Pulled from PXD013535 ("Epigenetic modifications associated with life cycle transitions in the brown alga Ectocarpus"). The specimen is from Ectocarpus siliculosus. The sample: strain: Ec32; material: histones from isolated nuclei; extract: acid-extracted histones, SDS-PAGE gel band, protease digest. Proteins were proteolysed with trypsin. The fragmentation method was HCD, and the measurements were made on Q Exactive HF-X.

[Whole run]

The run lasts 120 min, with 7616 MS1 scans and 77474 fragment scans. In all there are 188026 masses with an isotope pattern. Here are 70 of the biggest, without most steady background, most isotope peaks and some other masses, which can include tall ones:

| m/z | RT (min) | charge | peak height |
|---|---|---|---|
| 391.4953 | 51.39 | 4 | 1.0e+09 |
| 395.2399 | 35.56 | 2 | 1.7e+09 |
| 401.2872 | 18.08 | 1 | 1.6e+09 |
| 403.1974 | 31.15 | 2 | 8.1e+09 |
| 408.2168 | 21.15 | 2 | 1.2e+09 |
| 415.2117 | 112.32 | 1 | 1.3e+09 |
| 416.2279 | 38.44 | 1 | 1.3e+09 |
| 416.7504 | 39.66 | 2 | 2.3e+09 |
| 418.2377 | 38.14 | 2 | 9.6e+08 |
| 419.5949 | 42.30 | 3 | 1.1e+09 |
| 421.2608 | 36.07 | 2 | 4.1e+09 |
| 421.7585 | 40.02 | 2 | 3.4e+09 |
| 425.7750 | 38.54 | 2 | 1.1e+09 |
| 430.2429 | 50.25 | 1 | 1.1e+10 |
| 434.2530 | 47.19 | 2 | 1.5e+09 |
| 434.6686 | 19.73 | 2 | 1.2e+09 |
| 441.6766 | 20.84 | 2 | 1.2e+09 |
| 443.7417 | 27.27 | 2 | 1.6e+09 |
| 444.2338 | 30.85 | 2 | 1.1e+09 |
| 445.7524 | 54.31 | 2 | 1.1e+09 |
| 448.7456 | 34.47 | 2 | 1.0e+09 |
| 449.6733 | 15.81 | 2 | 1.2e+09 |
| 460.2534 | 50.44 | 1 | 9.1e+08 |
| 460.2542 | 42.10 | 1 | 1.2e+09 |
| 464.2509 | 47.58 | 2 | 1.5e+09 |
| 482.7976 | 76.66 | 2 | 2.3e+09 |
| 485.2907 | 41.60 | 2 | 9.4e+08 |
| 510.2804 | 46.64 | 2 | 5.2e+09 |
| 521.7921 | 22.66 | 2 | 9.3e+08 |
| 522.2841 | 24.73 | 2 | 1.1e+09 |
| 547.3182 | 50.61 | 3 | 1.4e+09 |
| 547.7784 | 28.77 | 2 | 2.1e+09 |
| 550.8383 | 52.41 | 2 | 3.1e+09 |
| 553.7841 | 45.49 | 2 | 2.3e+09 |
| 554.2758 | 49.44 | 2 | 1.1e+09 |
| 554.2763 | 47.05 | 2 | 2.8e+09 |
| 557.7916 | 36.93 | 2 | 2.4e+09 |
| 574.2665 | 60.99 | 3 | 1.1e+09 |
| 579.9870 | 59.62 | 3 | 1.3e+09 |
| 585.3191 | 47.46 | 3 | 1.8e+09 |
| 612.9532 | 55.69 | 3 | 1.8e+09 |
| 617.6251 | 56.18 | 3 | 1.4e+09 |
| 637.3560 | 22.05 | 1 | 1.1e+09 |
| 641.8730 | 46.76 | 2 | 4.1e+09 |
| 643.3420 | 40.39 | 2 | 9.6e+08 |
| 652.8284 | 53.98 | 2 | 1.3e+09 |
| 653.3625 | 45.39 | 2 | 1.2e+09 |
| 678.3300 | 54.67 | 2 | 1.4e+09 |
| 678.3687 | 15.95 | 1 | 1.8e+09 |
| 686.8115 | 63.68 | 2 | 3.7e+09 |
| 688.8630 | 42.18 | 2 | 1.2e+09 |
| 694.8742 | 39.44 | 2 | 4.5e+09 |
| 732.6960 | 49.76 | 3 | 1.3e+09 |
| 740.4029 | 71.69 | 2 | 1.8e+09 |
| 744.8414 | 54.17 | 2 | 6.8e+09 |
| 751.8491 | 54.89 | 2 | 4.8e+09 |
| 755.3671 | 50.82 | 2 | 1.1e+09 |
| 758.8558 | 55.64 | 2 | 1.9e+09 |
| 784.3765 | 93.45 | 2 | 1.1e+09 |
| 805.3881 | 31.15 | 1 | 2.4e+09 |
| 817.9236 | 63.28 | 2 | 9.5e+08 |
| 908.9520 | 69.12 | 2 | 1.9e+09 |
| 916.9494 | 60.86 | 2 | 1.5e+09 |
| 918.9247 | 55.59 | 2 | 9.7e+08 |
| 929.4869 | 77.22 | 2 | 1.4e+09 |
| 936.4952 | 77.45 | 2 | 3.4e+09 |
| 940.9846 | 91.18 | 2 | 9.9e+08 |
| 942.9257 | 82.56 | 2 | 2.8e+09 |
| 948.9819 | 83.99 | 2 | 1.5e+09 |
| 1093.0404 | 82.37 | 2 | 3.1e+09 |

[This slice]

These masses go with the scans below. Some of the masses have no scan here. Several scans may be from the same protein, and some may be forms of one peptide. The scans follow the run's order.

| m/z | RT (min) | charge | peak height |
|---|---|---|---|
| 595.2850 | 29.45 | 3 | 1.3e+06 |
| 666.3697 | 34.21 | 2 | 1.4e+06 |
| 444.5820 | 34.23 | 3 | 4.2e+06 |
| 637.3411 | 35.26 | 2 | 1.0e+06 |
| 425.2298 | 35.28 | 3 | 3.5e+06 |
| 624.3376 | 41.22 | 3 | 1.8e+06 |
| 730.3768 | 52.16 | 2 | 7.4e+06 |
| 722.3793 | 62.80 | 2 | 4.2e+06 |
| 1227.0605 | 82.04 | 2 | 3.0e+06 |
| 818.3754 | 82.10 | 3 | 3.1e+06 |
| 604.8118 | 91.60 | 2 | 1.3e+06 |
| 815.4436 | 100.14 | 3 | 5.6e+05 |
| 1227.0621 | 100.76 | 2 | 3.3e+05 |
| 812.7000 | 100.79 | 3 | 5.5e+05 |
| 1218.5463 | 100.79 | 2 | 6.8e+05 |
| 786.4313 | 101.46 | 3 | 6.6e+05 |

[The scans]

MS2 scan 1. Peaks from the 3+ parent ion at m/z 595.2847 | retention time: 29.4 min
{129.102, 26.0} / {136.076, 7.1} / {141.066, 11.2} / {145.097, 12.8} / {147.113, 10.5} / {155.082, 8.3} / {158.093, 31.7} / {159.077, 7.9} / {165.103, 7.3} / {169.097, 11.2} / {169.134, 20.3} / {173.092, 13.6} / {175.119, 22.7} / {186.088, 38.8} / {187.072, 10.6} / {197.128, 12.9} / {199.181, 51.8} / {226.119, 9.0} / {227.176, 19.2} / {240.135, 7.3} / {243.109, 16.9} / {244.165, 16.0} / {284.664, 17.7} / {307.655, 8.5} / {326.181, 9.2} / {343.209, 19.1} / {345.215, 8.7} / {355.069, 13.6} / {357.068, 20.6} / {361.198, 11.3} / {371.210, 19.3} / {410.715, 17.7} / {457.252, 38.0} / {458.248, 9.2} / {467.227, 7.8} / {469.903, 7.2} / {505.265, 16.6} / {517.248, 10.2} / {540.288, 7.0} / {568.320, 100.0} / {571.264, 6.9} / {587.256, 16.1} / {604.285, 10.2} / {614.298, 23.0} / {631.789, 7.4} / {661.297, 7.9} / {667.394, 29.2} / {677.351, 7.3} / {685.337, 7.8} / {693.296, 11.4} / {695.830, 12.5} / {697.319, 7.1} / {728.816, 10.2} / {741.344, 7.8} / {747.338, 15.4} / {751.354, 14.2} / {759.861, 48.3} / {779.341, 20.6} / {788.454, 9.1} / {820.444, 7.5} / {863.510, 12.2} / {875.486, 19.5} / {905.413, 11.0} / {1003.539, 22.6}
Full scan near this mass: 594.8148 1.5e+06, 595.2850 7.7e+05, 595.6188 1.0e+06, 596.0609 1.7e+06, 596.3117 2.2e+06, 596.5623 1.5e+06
Ranked matches:
- LLTAEDASNQHM[Oxidation]PGQR (99%)
From: VWFA domain-containing protein (Esi_0028_0109, D8LK28)
Fragment ions:
158.093 y1-NH3
175.119 y1
199.181 a2
227.176 b2
457.252 y4
540.288 y5-CH4SO
571.264 y10 2+
587.256 y5-NH3
604.285 y5
661.297 y12-CH4SO 2+
677.351 y6-CH4SO
693.296 y12 2+
728.816 y13 2+
741.344 y6
747.338 y14-CH4SO 2+
779.341 y14 2+
Another precursor seems to contribute: NAGASSSGVLTPK (2+), giving y1 147.113, b2 186.088, b3 243.109, y2 244.165, y3 345.215, y8 788.454, y9 875.486, y11 1003.539

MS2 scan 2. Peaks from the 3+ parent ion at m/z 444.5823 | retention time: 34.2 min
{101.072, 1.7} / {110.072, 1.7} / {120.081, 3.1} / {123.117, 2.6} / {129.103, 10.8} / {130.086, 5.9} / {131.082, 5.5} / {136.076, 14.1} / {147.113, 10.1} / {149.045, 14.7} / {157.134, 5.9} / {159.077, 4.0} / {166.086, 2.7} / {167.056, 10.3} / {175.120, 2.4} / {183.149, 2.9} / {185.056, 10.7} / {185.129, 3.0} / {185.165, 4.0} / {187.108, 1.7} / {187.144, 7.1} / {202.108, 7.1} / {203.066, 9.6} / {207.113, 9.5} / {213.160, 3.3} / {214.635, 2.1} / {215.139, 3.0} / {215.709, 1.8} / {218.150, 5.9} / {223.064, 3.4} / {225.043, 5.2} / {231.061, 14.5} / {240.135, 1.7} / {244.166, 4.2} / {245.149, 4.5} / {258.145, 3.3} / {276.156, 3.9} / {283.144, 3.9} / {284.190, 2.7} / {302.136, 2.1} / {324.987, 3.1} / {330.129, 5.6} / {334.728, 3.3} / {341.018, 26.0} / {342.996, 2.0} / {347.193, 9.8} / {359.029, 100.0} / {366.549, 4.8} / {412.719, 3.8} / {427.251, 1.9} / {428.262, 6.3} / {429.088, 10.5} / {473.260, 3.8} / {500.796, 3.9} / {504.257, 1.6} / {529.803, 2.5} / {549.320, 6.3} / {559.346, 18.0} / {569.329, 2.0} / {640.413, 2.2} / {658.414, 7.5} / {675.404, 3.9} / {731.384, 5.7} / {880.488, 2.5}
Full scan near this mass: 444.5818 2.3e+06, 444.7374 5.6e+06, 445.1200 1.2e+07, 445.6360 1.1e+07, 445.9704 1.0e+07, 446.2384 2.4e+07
Ranked matches:
- AYPLSRPISEAK (90%)
From: VWFA domain-containing protein (Esi_0028_0109, D8LK28)
Fragment ions:
129.103 y1-H2O
130.086 y1-NH3
136.076 imm. Y
147.113 y1
207.113 a2
218.150 y2
347.193 y3
366.549 y10 3+
500.796 y9 2+
549.320 y10 2+

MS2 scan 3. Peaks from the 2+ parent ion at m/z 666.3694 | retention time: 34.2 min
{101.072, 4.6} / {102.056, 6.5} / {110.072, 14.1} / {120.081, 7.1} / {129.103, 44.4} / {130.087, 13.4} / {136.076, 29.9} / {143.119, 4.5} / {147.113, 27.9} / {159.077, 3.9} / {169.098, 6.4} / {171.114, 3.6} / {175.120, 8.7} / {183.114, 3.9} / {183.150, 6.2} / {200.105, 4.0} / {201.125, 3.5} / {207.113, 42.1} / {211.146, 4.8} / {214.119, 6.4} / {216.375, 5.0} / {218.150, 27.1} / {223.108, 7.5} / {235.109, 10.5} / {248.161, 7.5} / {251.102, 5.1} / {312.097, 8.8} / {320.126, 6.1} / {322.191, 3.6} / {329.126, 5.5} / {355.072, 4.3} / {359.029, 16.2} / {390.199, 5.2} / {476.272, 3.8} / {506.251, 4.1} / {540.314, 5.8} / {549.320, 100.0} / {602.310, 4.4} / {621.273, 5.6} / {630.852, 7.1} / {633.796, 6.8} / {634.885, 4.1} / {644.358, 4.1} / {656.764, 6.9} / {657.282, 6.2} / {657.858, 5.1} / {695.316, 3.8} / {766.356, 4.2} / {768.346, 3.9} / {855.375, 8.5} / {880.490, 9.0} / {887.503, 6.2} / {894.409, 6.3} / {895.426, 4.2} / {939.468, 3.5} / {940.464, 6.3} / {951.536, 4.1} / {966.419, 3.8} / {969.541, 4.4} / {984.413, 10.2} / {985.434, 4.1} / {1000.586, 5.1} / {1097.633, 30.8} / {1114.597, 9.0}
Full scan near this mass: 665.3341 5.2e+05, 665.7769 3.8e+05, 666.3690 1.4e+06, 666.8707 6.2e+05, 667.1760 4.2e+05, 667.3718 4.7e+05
Same neutral mass as scan 2, at another charge and at about the same time. Recurring here: scan 2's y1, y2 and y10 2+.
Ranked matches:
- AYPLSRPISEAK (99%)
From: VWFA domain-containing protein (Esi_0028_0109, D8LK28)
Fragment ions:
102.056 imm. E
129.103 y1-H2O
130.087 y1-NH3
136.076 imm. Y
147.113 y1
183.150 int. PL-CO
201.125 y2-NH3
207.113 a2
211.146 int. PL
218.150 y2
235.109 b2
540.314 y10-H2O 2+
549.320 y10 2+
630.852 y11 2+
644.358 y6
657.858 p-NH3 2+
887.503 y8
1000.586 y9
1097.633 y10
1114.597 b10

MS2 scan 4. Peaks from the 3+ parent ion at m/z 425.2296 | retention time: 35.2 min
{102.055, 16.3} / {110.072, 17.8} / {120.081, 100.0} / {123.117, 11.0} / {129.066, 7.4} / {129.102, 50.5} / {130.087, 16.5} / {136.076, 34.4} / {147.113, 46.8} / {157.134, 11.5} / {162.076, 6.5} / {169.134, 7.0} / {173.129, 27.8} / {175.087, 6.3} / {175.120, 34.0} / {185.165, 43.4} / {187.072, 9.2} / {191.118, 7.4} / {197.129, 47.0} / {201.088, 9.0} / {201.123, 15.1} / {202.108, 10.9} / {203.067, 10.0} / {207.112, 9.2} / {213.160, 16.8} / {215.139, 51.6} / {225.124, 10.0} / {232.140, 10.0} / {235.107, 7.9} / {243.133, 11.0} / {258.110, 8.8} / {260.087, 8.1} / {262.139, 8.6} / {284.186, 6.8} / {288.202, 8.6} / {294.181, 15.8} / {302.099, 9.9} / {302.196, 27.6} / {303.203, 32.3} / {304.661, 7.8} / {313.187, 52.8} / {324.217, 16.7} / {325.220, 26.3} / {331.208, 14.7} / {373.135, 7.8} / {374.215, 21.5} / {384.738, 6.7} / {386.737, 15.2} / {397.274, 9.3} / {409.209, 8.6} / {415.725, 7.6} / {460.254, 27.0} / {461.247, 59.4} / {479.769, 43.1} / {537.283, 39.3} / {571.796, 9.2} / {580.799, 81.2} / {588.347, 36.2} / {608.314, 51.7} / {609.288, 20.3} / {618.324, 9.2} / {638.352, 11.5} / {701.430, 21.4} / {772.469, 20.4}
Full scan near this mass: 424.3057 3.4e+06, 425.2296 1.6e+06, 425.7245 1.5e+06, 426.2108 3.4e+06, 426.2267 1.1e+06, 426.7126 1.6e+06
Ranked matches:
- LSDGEALKEVGR (99%)
From: VWFA domain-containing protein (Esi_0028_0109, D8LK28)
Fragment ions:
102.055 imm. E
173.129 a2
175.120 y1
201.123 b2
232.140 y2
258.110 int. GEA
260.087 int. SDG
302.099 int. DGE
331.208 y3
373.135 int. DGEA
386.737 y7 2+
460.254 y4
479.769 y9 2+
537.283 y10 2+
571.796 y11-H2O 2+
580.799 y11 2+
588.347 y5
701.430 y6
772.469 y7

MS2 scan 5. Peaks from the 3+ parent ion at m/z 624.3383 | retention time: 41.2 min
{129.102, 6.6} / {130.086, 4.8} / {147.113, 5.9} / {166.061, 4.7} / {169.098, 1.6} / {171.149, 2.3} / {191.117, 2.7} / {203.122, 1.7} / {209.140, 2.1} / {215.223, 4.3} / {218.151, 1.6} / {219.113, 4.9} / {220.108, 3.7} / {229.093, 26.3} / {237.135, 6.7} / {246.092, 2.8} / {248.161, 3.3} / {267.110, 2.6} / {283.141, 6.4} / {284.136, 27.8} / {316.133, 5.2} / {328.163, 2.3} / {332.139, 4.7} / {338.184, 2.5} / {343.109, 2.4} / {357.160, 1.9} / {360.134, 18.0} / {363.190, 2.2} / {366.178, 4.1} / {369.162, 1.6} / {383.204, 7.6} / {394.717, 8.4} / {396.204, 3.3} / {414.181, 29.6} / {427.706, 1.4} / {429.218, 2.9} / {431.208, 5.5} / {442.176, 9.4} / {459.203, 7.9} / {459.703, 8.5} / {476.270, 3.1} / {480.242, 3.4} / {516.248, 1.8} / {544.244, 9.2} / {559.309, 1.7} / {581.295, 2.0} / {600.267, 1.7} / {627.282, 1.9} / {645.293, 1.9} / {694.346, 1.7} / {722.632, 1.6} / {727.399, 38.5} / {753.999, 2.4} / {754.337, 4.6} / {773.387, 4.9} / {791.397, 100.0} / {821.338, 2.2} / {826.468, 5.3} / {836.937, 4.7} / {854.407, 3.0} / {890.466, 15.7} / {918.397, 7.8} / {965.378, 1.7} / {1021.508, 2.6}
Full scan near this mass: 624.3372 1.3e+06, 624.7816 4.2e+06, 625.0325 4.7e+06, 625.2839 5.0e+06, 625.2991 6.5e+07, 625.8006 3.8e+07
Ranked matches:
- VVAGDRLSDGEALKEVGR (60%)
From: VWFA domain-containing protein (Esi_0028_0109, D8LK28), if the peptide is right
Fragment ions:
171.149 a2
581.295 b6-NH3
836.937 y16 2+
Another precursor seems to contribute: GGNMVPAM[Oxidation]IDTK (2+), giving y1 147.113, b3 229.093, y2 248.161, b4 360.134, y3 363.190, b5 459.203, y4 476.270, y6 694.346, y7 791.397, y8 890.466, y9 1021.508

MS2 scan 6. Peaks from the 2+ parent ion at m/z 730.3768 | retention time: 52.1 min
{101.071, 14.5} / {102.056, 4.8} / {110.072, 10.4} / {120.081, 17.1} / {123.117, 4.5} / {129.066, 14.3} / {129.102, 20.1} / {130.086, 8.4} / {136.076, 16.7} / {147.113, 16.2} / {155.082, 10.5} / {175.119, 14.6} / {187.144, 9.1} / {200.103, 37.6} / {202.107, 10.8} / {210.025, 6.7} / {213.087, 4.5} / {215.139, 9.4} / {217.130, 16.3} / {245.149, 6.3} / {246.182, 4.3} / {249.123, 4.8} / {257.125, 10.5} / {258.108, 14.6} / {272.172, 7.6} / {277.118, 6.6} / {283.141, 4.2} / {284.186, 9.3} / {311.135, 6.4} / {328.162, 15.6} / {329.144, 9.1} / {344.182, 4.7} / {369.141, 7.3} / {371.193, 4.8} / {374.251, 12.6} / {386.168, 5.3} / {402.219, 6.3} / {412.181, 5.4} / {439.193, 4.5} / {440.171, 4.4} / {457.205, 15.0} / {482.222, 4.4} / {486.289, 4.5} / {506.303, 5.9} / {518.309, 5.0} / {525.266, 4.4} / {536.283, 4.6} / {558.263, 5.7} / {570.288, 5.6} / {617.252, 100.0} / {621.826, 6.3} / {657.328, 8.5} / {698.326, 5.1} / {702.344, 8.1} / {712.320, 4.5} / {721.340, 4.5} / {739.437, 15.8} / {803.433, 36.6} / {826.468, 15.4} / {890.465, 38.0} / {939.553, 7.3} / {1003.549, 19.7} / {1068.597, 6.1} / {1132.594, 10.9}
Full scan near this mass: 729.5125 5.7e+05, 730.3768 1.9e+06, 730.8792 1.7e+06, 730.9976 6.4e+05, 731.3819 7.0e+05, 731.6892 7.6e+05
Ranked matches:
- AGAQELSPAEM[Oxidation]LVK (99%)
From: Uncharacterized protein (Esi_0038_0115, D8LM09)
Fragment ions:
101.071 a2
102.056 imm. E
129.066 b2
129.102 y1-H2O
130.086 y1-NH3
147.113 y1
200.103 b3
246.182 y2
257.125 int. GAQ
311.135 b4-NH3
328.162 b4
329.144 int. AQE
371.193 int. QEL
386.168 int. GAQE
402.219 y7 2+
439.193 b5-H2O
457.205 b5
506.303 y4
558.263 int. PAEM[Oxidation]L
570.288 b6
621.826 y11-H2O 2+
657.328 b7
739.437 y7-CH4SO
803.433 y7
826.468 y8-CH4SO
890.465 y8
939.553 y9-CH4SO
1003.549 y9
1068.597 y10-CH4SO
1132.594 y10

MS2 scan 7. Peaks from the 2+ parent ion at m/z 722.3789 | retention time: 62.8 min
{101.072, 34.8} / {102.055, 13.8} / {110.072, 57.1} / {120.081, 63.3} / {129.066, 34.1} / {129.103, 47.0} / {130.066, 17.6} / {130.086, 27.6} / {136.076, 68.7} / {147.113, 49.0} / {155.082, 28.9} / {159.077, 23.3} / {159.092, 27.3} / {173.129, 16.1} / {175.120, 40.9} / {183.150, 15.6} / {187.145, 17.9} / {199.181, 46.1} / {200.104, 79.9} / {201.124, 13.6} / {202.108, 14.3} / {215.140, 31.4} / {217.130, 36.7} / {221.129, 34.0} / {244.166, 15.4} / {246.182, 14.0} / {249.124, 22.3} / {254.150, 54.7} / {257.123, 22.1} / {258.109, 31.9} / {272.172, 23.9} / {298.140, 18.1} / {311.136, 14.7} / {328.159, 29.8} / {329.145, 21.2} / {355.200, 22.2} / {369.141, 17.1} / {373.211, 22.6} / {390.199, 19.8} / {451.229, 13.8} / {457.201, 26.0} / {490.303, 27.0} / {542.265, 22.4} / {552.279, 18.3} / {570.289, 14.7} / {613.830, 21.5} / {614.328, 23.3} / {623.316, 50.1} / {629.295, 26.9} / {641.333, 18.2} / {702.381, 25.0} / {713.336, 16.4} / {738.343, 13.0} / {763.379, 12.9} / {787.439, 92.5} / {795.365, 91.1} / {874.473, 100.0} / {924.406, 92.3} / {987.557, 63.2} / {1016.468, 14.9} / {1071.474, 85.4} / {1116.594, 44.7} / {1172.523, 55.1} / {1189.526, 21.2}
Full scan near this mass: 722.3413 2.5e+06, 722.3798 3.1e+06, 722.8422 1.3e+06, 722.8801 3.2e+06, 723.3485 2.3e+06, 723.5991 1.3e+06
Against scan 6, the neutral mass is about 16.00 Da lighter. Shared peaks include that scan's b2, b3, b4, b5, b6, y1 and y2. Shifted by that mass: that scan's y4 to 490.303, y7 to 787.439, y8 to 874.473, y9 to 987.557, y10 to 1116.594.
Ranked matches:
- AGAQELSPAEMLVK (99%)
From: Uncharacterized protein (Esi_0038_0115, D8LM09)
Fragment ions:
101.072 a2
102.055 imm. E
129.066 b2
129.103 y1-H2O
130.086 y1-NH3
147.113 y1
200.104 b3
246.182 y2
257.123 int. GAQ
298.140 int. PAE
311.136 b4-NH3
328.159 b4
329.145 int. AQE
457.201 b5
490.303 y4
542.265 int. PAEML
552.279 b6-H2O
570.289 b6
613.830 y11-H2O 2+
614.328 y11-NH3 2+
641.333 int. PAEMLV
787.439 y7
874.473 y8
987.557 y9
1116.594 y10
Another precursor seems to contribute: GTLTFEGDATFER (2+), giving b2 159.077, y1 175.120, b4 373.211, y3 451.229, y5 623.316, y6 738.343, y7 795.365, y8 924.406, y9 1071.474, y10 1172.523

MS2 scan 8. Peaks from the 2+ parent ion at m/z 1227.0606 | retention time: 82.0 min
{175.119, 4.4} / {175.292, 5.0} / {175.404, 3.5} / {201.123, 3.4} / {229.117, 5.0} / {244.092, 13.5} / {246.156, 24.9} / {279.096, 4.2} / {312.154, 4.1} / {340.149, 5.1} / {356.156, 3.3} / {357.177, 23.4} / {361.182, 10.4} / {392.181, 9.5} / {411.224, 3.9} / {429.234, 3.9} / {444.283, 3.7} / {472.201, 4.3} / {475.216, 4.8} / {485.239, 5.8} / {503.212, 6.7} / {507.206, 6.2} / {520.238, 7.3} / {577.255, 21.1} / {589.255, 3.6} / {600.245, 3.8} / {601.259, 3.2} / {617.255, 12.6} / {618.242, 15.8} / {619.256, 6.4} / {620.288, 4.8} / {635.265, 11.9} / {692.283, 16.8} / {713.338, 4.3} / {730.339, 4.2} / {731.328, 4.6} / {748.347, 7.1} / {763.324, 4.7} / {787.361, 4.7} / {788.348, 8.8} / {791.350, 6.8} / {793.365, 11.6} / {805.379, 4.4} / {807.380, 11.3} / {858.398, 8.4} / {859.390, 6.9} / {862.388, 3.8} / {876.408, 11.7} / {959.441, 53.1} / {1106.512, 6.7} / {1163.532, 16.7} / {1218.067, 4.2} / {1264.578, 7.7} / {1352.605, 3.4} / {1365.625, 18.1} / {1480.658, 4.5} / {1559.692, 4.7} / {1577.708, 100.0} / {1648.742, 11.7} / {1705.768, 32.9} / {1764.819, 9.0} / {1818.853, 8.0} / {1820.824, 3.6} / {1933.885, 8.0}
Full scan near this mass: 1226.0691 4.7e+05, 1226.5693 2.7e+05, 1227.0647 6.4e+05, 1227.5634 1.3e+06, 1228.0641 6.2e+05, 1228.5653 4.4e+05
Ranked matches:
- QDLYDLGAPDTTGFPAVDTDDAR (99%)
From: Uncharacterized protein (Esi_0038_0115, D8LM09)
Fragment ions:
175.119 y1
201.123 int. DL-CO
229.117 int. DL
244.092 b2
246.156 y2
279.096 int. YD
340.149 b3-NH3
357.177 b3
361.182 y3
392.181 int. DLY
472.201 int. PDTTG
503.212 b4-NH3
507.206 int. DLYD
520.238 b4
577.255 y5
617.255 b5-H2O
618.242 b5-NH3
635.265 b5
692.283 y6
730.339 b6-H2O
731.328 b6-NH3
748.347 b6
787.361 b7-H2O
788.348 b7-NH3
791.350 y7
805.379 b7
858.398 b8-H2O
859.390 b8-NH3
862.388 y8
876.408 b8
959.441 y9
1106.512 y10
1163.532 y11
1264.578 y12
1365.625 y13
1480.658 y14
1559.692 y15-H2O
1577.708 y15
1648.742 y16
1705.768 y17
1818.853 y18
1933.885 y19

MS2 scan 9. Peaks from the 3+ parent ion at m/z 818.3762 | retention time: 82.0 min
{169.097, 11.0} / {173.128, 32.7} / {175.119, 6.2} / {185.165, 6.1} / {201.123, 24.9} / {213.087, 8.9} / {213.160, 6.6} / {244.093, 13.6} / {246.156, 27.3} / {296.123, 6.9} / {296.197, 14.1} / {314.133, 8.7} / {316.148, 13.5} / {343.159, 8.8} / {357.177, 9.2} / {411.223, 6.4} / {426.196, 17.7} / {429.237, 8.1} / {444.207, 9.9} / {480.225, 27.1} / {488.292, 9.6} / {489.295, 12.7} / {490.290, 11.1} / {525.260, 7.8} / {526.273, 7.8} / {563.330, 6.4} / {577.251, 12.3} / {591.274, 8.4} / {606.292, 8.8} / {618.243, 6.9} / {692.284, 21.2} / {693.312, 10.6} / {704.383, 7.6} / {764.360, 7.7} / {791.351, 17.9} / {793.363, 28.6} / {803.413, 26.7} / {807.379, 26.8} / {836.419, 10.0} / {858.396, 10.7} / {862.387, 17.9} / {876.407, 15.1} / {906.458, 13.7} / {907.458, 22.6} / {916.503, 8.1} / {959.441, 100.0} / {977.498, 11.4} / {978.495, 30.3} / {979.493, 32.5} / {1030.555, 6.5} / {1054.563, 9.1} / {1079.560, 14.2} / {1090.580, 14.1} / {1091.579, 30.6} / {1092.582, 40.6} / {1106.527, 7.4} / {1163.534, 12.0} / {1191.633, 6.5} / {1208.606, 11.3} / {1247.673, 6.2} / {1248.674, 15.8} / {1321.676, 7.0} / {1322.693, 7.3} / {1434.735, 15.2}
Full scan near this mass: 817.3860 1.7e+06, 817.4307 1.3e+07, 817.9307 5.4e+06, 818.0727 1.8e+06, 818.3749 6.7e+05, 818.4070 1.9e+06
The same neutral mass as scan 8, at another charge and at about the same time. Recurring here: that scan's y1, y2, y5, y6, y7, y8, y9 and y11.
Ranked matches:
- QDLYDLGAPDTTGFPAVDTDDAR (99%)
From: Uncharacterized protein (Esi_0038_0115, D8LM09)
Fragment ions:
175.119 y1
244.093 b2
246.156 y2
296.123 int. PDT-H2O
314.133 int. PDT
316.148 int. VDT
357.177 b3
480.225 y9 2+
577.251 y5
618.243 b5-NH3
692.284 y6
791.351 y7
858.396 b8-H2O
862.387 y8
876.407 b8
959.441 y9
1163.534 y11
Another precursor seems to contribute: VTILEYLPETSELK (2+), giving b2 201.123, y7 803.413, y8 916.503, y9 1079.560, y10 1208.606

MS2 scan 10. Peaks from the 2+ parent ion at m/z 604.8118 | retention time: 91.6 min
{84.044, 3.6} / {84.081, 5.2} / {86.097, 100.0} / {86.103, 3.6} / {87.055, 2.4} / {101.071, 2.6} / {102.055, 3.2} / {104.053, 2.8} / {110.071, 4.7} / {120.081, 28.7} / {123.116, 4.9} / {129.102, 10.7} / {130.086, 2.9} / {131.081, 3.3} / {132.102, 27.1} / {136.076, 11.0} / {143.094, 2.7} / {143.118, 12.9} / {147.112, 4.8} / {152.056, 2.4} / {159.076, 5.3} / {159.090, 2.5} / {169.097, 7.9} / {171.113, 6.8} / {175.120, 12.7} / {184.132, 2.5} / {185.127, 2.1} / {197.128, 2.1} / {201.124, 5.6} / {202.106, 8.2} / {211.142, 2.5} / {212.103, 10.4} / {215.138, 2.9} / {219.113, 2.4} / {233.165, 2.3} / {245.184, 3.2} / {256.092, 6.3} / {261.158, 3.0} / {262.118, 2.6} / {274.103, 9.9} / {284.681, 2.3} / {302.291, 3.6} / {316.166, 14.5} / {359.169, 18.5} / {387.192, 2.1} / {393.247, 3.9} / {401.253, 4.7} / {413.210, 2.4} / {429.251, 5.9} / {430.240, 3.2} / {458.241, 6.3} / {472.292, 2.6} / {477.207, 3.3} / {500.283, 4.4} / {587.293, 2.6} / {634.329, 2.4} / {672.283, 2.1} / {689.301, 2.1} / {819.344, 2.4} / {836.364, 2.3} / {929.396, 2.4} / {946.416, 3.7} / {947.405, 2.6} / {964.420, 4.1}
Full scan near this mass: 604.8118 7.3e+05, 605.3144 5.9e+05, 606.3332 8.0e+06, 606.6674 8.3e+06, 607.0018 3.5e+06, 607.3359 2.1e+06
Ranked matches:
- ASDLTSNFAGIL (99%)
From: VWFA domain-containing protein (Esi_0028_0109, D8LK28)
Fragment ions:
86.097 imm. L/I
87.055 imm. N
120.081 imm. F
131.081 a2
132.102 y1
143.118 int. GI-CO
159.076 b2
171.113 int. GI
197.128 int. LT-H2O
215.138 int. LT
219.113 int. FA
245.184 y2
256.092 b3-H2O
262.118 int. NF
274.103 b3
387.192 b4
672.283 b7-NH3
689.301 b7
819.344 b8-NH3
836.364 b8
946.416 b10-H2O
947.405 b10-NH3
964.420 b10

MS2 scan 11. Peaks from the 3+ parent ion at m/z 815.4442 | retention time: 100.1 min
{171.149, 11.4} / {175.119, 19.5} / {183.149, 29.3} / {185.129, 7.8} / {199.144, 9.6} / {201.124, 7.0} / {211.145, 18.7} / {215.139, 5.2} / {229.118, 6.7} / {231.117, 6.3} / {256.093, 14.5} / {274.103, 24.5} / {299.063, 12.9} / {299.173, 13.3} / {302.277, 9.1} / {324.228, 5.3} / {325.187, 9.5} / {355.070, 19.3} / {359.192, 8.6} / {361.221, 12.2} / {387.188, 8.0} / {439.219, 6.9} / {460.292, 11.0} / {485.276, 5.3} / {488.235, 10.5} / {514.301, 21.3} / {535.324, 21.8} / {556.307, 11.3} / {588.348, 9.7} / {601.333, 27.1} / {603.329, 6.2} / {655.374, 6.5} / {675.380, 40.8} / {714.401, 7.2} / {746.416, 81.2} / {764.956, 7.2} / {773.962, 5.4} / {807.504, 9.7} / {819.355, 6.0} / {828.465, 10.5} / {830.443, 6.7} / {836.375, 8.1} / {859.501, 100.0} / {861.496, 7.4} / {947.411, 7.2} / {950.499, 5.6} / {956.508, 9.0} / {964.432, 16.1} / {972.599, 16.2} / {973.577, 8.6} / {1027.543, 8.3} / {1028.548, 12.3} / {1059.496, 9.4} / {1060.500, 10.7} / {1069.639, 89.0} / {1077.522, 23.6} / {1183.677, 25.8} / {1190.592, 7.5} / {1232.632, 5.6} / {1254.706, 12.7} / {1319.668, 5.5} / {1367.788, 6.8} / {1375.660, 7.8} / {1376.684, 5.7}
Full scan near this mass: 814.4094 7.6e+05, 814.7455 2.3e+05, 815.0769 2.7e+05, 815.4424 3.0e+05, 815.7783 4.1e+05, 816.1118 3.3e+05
Against scan 10, this peptide measures about 1235.70 Da heavier. The peaks in common include that scan's b3, b4, b8 and b10. Moved by the same mass: that scan's y1 to 1367.788 (y13 here).
Ranked matches:
- ASDLTSNFAGILANPILASQVSVR (99%)
From: VWFA domain-containing protein (Esi_0028_0109, D8LK28)
Fragment ions:
175.119 y1
183.149 int. PI-CO
185.129 int. LA
201.124 int. DL-CO
211.145 int. PI
215.139 int. LT
229.118 int. DL
256.093 b3-H2O
274.103 b3
299.173 int. LAN
324.228 int. PIL
325.187 int. NPI
359.192 a4
361.221 y3
387.188 b4
460.292 y4
488.235 b5
535.324 y10 2+
588.348 y5
675.380 y6
746.416 y7
819.355 b8-NH3
836.375 b8
859.501 y8
947.411 b10-NH3
964.432 b10
972.599 y9
1059.496 b11-H2O
1060.500 b11-NH3
1069.639 y10
1077.522 b11
1183.677 y11
1190.592 b12
1254.706 y12
1367.788 y13

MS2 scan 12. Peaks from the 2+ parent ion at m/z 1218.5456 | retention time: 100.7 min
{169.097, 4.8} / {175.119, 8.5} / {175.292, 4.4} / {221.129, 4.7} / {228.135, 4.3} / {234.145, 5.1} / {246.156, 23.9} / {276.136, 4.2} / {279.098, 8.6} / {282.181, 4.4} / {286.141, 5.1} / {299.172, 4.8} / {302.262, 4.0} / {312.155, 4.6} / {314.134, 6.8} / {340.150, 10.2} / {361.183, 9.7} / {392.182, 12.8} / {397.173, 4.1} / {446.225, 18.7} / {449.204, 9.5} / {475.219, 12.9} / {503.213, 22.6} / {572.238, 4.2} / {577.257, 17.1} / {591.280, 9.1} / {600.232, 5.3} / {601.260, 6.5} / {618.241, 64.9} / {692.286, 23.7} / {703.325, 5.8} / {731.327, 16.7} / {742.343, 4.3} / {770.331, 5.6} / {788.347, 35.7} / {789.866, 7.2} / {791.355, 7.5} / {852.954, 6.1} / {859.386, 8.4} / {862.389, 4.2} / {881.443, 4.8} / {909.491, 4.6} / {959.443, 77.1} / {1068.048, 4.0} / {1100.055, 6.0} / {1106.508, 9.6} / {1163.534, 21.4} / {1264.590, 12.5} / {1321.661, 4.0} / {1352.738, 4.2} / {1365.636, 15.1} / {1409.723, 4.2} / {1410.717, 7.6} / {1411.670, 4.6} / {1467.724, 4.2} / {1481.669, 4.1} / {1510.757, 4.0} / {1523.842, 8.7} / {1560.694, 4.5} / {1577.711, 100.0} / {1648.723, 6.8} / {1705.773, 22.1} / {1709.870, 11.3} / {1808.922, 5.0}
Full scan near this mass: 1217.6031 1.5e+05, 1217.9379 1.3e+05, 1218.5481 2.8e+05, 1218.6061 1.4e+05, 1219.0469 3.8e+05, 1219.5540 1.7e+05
Compared with scan 8, this peptide measures about 17.03 Da lighter. Shared peaks include that scan's y8, y9, y10, y11, y12, y13, y15 and y17. Shifted by that mass: that scan's b3 to 340.150, b4 to 503.213, b5 to 618.241, b6 to 731.327, b7 to 788.347.
Ranked matches:
- [Gln->pyro-Glu]-QDLYDLGAPDTTGFPAVDTDDAR (99%)
From: Uncharacterized protein (Esi_0038_0115, D8LM09)
Fragment ions:
169.097 int. AP
175.119 y1
246.156 y2
279.098 int. YD
286.141 int. DLG
312.155 a3
314.134 int. PDT
340.150 b3
361.183 y3
392.182 int. DLY
449.204 int. YDLG
475.219 a4
503.213 b4
577.257 y5
600.232 b5-H2O
618.241 b5
692.286 y6
731.327 b6
770.331 b7-H2O
788.347 b7
791.355 y7
859.386 b8
862.389 y8
959.443 y9
1106.508 y10
1163.534 y11
1264.590 y12
1365.636 y13
1560.694 y15-NH3
1577.711 y15
1705.773 y17

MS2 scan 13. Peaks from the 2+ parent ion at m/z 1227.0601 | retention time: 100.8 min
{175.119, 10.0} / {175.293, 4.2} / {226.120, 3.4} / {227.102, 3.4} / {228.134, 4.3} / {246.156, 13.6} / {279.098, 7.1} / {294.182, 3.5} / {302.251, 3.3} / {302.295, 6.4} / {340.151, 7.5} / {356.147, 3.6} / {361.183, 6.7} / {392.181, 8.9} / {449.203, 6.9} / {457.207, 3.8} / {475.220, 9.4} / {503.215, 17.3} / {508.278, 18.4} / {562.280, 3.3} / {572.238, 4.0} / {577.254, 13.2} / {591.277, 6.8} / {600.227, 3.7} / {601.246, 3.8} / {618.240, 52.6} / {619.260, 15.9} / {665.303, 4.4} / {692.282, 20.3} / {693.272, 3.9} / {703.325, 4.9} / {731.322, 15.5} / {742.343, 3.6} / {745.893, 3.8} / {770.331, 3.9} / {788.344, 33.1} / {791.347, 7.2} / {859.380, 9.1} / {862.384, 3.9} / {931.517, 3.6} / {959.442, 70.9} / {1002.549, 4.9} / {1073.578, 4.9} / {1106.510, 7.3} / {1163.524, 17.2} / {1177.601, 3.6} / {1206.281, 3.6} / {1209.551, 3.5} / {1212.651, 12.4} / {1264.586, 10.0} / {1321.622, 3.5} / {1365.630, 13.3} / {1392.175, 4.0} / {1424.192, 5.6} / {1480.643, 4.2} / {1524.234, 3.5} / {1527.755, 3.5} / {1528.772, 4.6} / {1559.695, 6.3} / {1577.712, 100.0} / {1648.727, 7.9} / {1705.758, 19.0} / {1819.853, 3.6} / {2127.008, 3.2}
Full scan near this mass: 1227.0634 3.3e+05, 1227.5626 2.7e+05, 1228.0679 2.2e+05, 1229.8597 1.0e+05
The same precursor as scan 8, but 19 min later. Shared peaks include scan 8's y10, y11, y12, y13, y14, y15, y16 and y17.
Ranked matches:
- QDLYDLGAPDTTGFPAVDTDDAR (99%)
From: Uncharacterized protein (Esi_0038_0115, D8LM09)
Fragment ions:
175.119 y1
226.120 int. GAP
246.156 y2
279.098 int. YD
340.151 b3-NH3
361.183 y3
392.181 int. DLY
449.203 int. YDLG
503.215 b4-NH3
577.254 y5
618.240 b5-NH3
692.282 y6
731.322 b6-NH3
788.344 b7-NH3
791.347 y7
859.380 b8-NH3
862.384 y8
959.442 y9
1106.510 y10
1163.524 y11
1264.586 y12
1365.630 y13
1480.643 y14
1559.695 y15-H2O
1577.712 y15
1648.727 y16
1705.758 y17

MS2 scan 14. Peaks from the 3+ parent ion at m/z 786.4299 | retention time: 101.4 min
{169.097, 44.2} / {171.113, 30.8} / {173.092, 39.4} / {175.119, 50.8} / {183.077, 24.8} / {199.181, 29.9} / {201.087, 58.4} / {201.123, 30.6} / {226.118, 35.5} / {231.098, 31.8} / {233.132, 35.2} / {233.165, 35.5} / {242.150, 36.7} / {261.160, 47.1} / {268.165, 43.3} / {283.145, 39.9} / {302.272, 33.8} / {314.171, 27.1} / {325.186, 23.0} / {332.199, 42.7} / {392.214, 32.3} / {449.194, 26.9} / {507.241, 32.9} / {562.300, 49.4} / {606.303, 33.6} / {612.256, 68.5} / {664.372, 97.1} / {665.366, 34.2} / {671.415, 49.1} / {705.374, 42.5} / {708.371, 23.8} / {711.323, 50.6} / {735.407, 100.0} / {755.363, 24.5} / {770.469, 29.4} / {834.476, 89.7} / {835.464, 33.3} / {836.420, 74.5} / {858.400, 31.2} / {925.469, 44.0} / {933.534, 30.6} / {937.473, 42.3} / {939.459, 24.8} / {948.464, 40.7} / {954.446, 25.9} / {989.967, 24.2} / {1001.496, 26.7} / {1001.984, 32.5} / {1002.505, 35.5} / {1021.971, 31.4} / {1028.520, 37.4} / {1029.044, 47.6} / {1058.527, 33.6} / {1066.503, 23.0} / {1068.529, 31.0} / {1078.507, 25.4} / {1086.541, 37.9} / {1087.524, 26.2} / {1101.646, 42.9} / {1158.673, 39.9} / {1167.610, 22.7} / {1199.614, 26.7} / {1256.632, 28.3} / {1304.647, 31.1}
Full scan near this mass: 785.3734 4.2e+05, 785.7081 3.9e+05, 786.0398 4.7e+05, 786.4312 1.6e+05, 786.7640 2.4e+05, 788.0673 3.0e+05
Ranked matches:
- LFALEEGGPTALGPAVVAGLSM[Oxidation]LK (90%)
From: VWFA domain-containing protein (Esi_0028_0109, D8LK28)
Fragment ions:
226.118 int. GPA
233.165 a2
242.150 int. ALG
261.160 b2
268.165 int. LGP
325.186 int. GPAV
332.199 b3
664.372 y6
735.407 y7
834.476 y8
933.534 y9
1068.529 b11-H2O
1086.541 b11
1101.646 y11
1158.673 y12
1199.614 b12
1256.632 b13
Another precursor seems to contribute: EALM[Oxidation]TTVHAM[Oxidation]TATQMVVDGTSK (3+), giving b2 201.087, b3 314.171, y4 392.214, y5 507.241, y7 705.374, y8 836.420

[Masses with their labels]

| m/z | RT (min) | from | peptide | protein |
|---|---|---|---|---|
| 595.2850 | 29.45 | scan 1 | LLTAEDASNQHM[Oxidation]PGQR | VWFA domain-containing protein (D8LK28) |
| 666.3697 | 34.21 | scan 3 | AYPLSRPISEAK | VWFA domain-containing protein (D8LK28) |
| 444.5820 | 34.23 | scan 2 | AYPLSRPISEAK | VWFA domain-containing protein (D8LK28) |
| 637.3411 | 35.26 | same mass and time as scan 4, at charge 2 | LSDGEALKEVGR | VWFA domain-containing protein (D8LK28) |
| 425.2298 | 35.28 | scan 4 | LSDGEALKEVGR | VWFA domain-containing protein (D8LK28) |
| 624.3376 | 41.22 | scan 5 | VVAGDRLSDGEALKEVGR (uncertain) | VWFA domain-containing protein (D8LK28), if the peptide is right |
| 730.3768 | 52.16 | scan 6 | AGAQELSPAEM[Oxidation]LVK | Uncharacterized protein (D8LM09) |
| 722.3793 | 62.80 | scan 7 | AGAQELSPAEMLVK | Uncharacterized protein (D8LM09) |
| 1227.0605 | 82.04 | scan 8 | QDLYDLGAPDTTGFPAVDTDDAR | Uncharacterized protein (D8LM09) |
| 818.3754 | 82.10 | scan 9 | QDLYDLGAPDTTGFPAVDTDDAR | Uncharacterized protein (D8LM09) |
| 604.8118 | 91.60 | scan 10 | ASDLTSNFAGIL | VWFA domain-containing protein (D8LK28) |
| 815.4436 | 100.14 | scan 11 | ASDLTSNFAGILANPILASQVSVR | VWFA domain-containing protein (D8LK28) |
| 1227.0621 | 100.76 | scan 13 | QDLYDLGAPDTTGFPAVDTDDAR | Uncharacterized protein (D8LM09) |
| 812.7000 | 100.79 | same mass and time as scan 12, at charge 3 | [Gln->pyro-Glu]-QDLYDLGAPDTTGFPAVDTDDAR | Uncharacterized protein (D8LM09) |
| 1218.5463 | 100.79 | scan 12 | [Gln->pyro-Glu]-QDLYDLGAPDTTGFPAVDTDDAR | Uncharacterized protein (D8LM09) |
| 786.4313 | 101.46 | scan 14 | LFALEEGGPTALGPAVVAGLSM[Oxidation]LK | VWFA domain-containing protein (D8LK28) |

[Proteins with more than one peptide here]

- Scans 1, 2, 3, 4, 10, 11 and 14: 6 peptides of VWFA domain-containing protein (Esi_0028_0109, D8LK28). These scans cover residues 330-345, 404-427, 434-457 and 542-565 of its 860 residues. Scan 5 may belong here too.
- Scans 6, 7, 8, 9, 12 and 13: 2 peptides of Uncharacterized protein (Esi_0038_0115, D8LM09). These scans cover residues 89-102 and 141-163 of its 309 residues.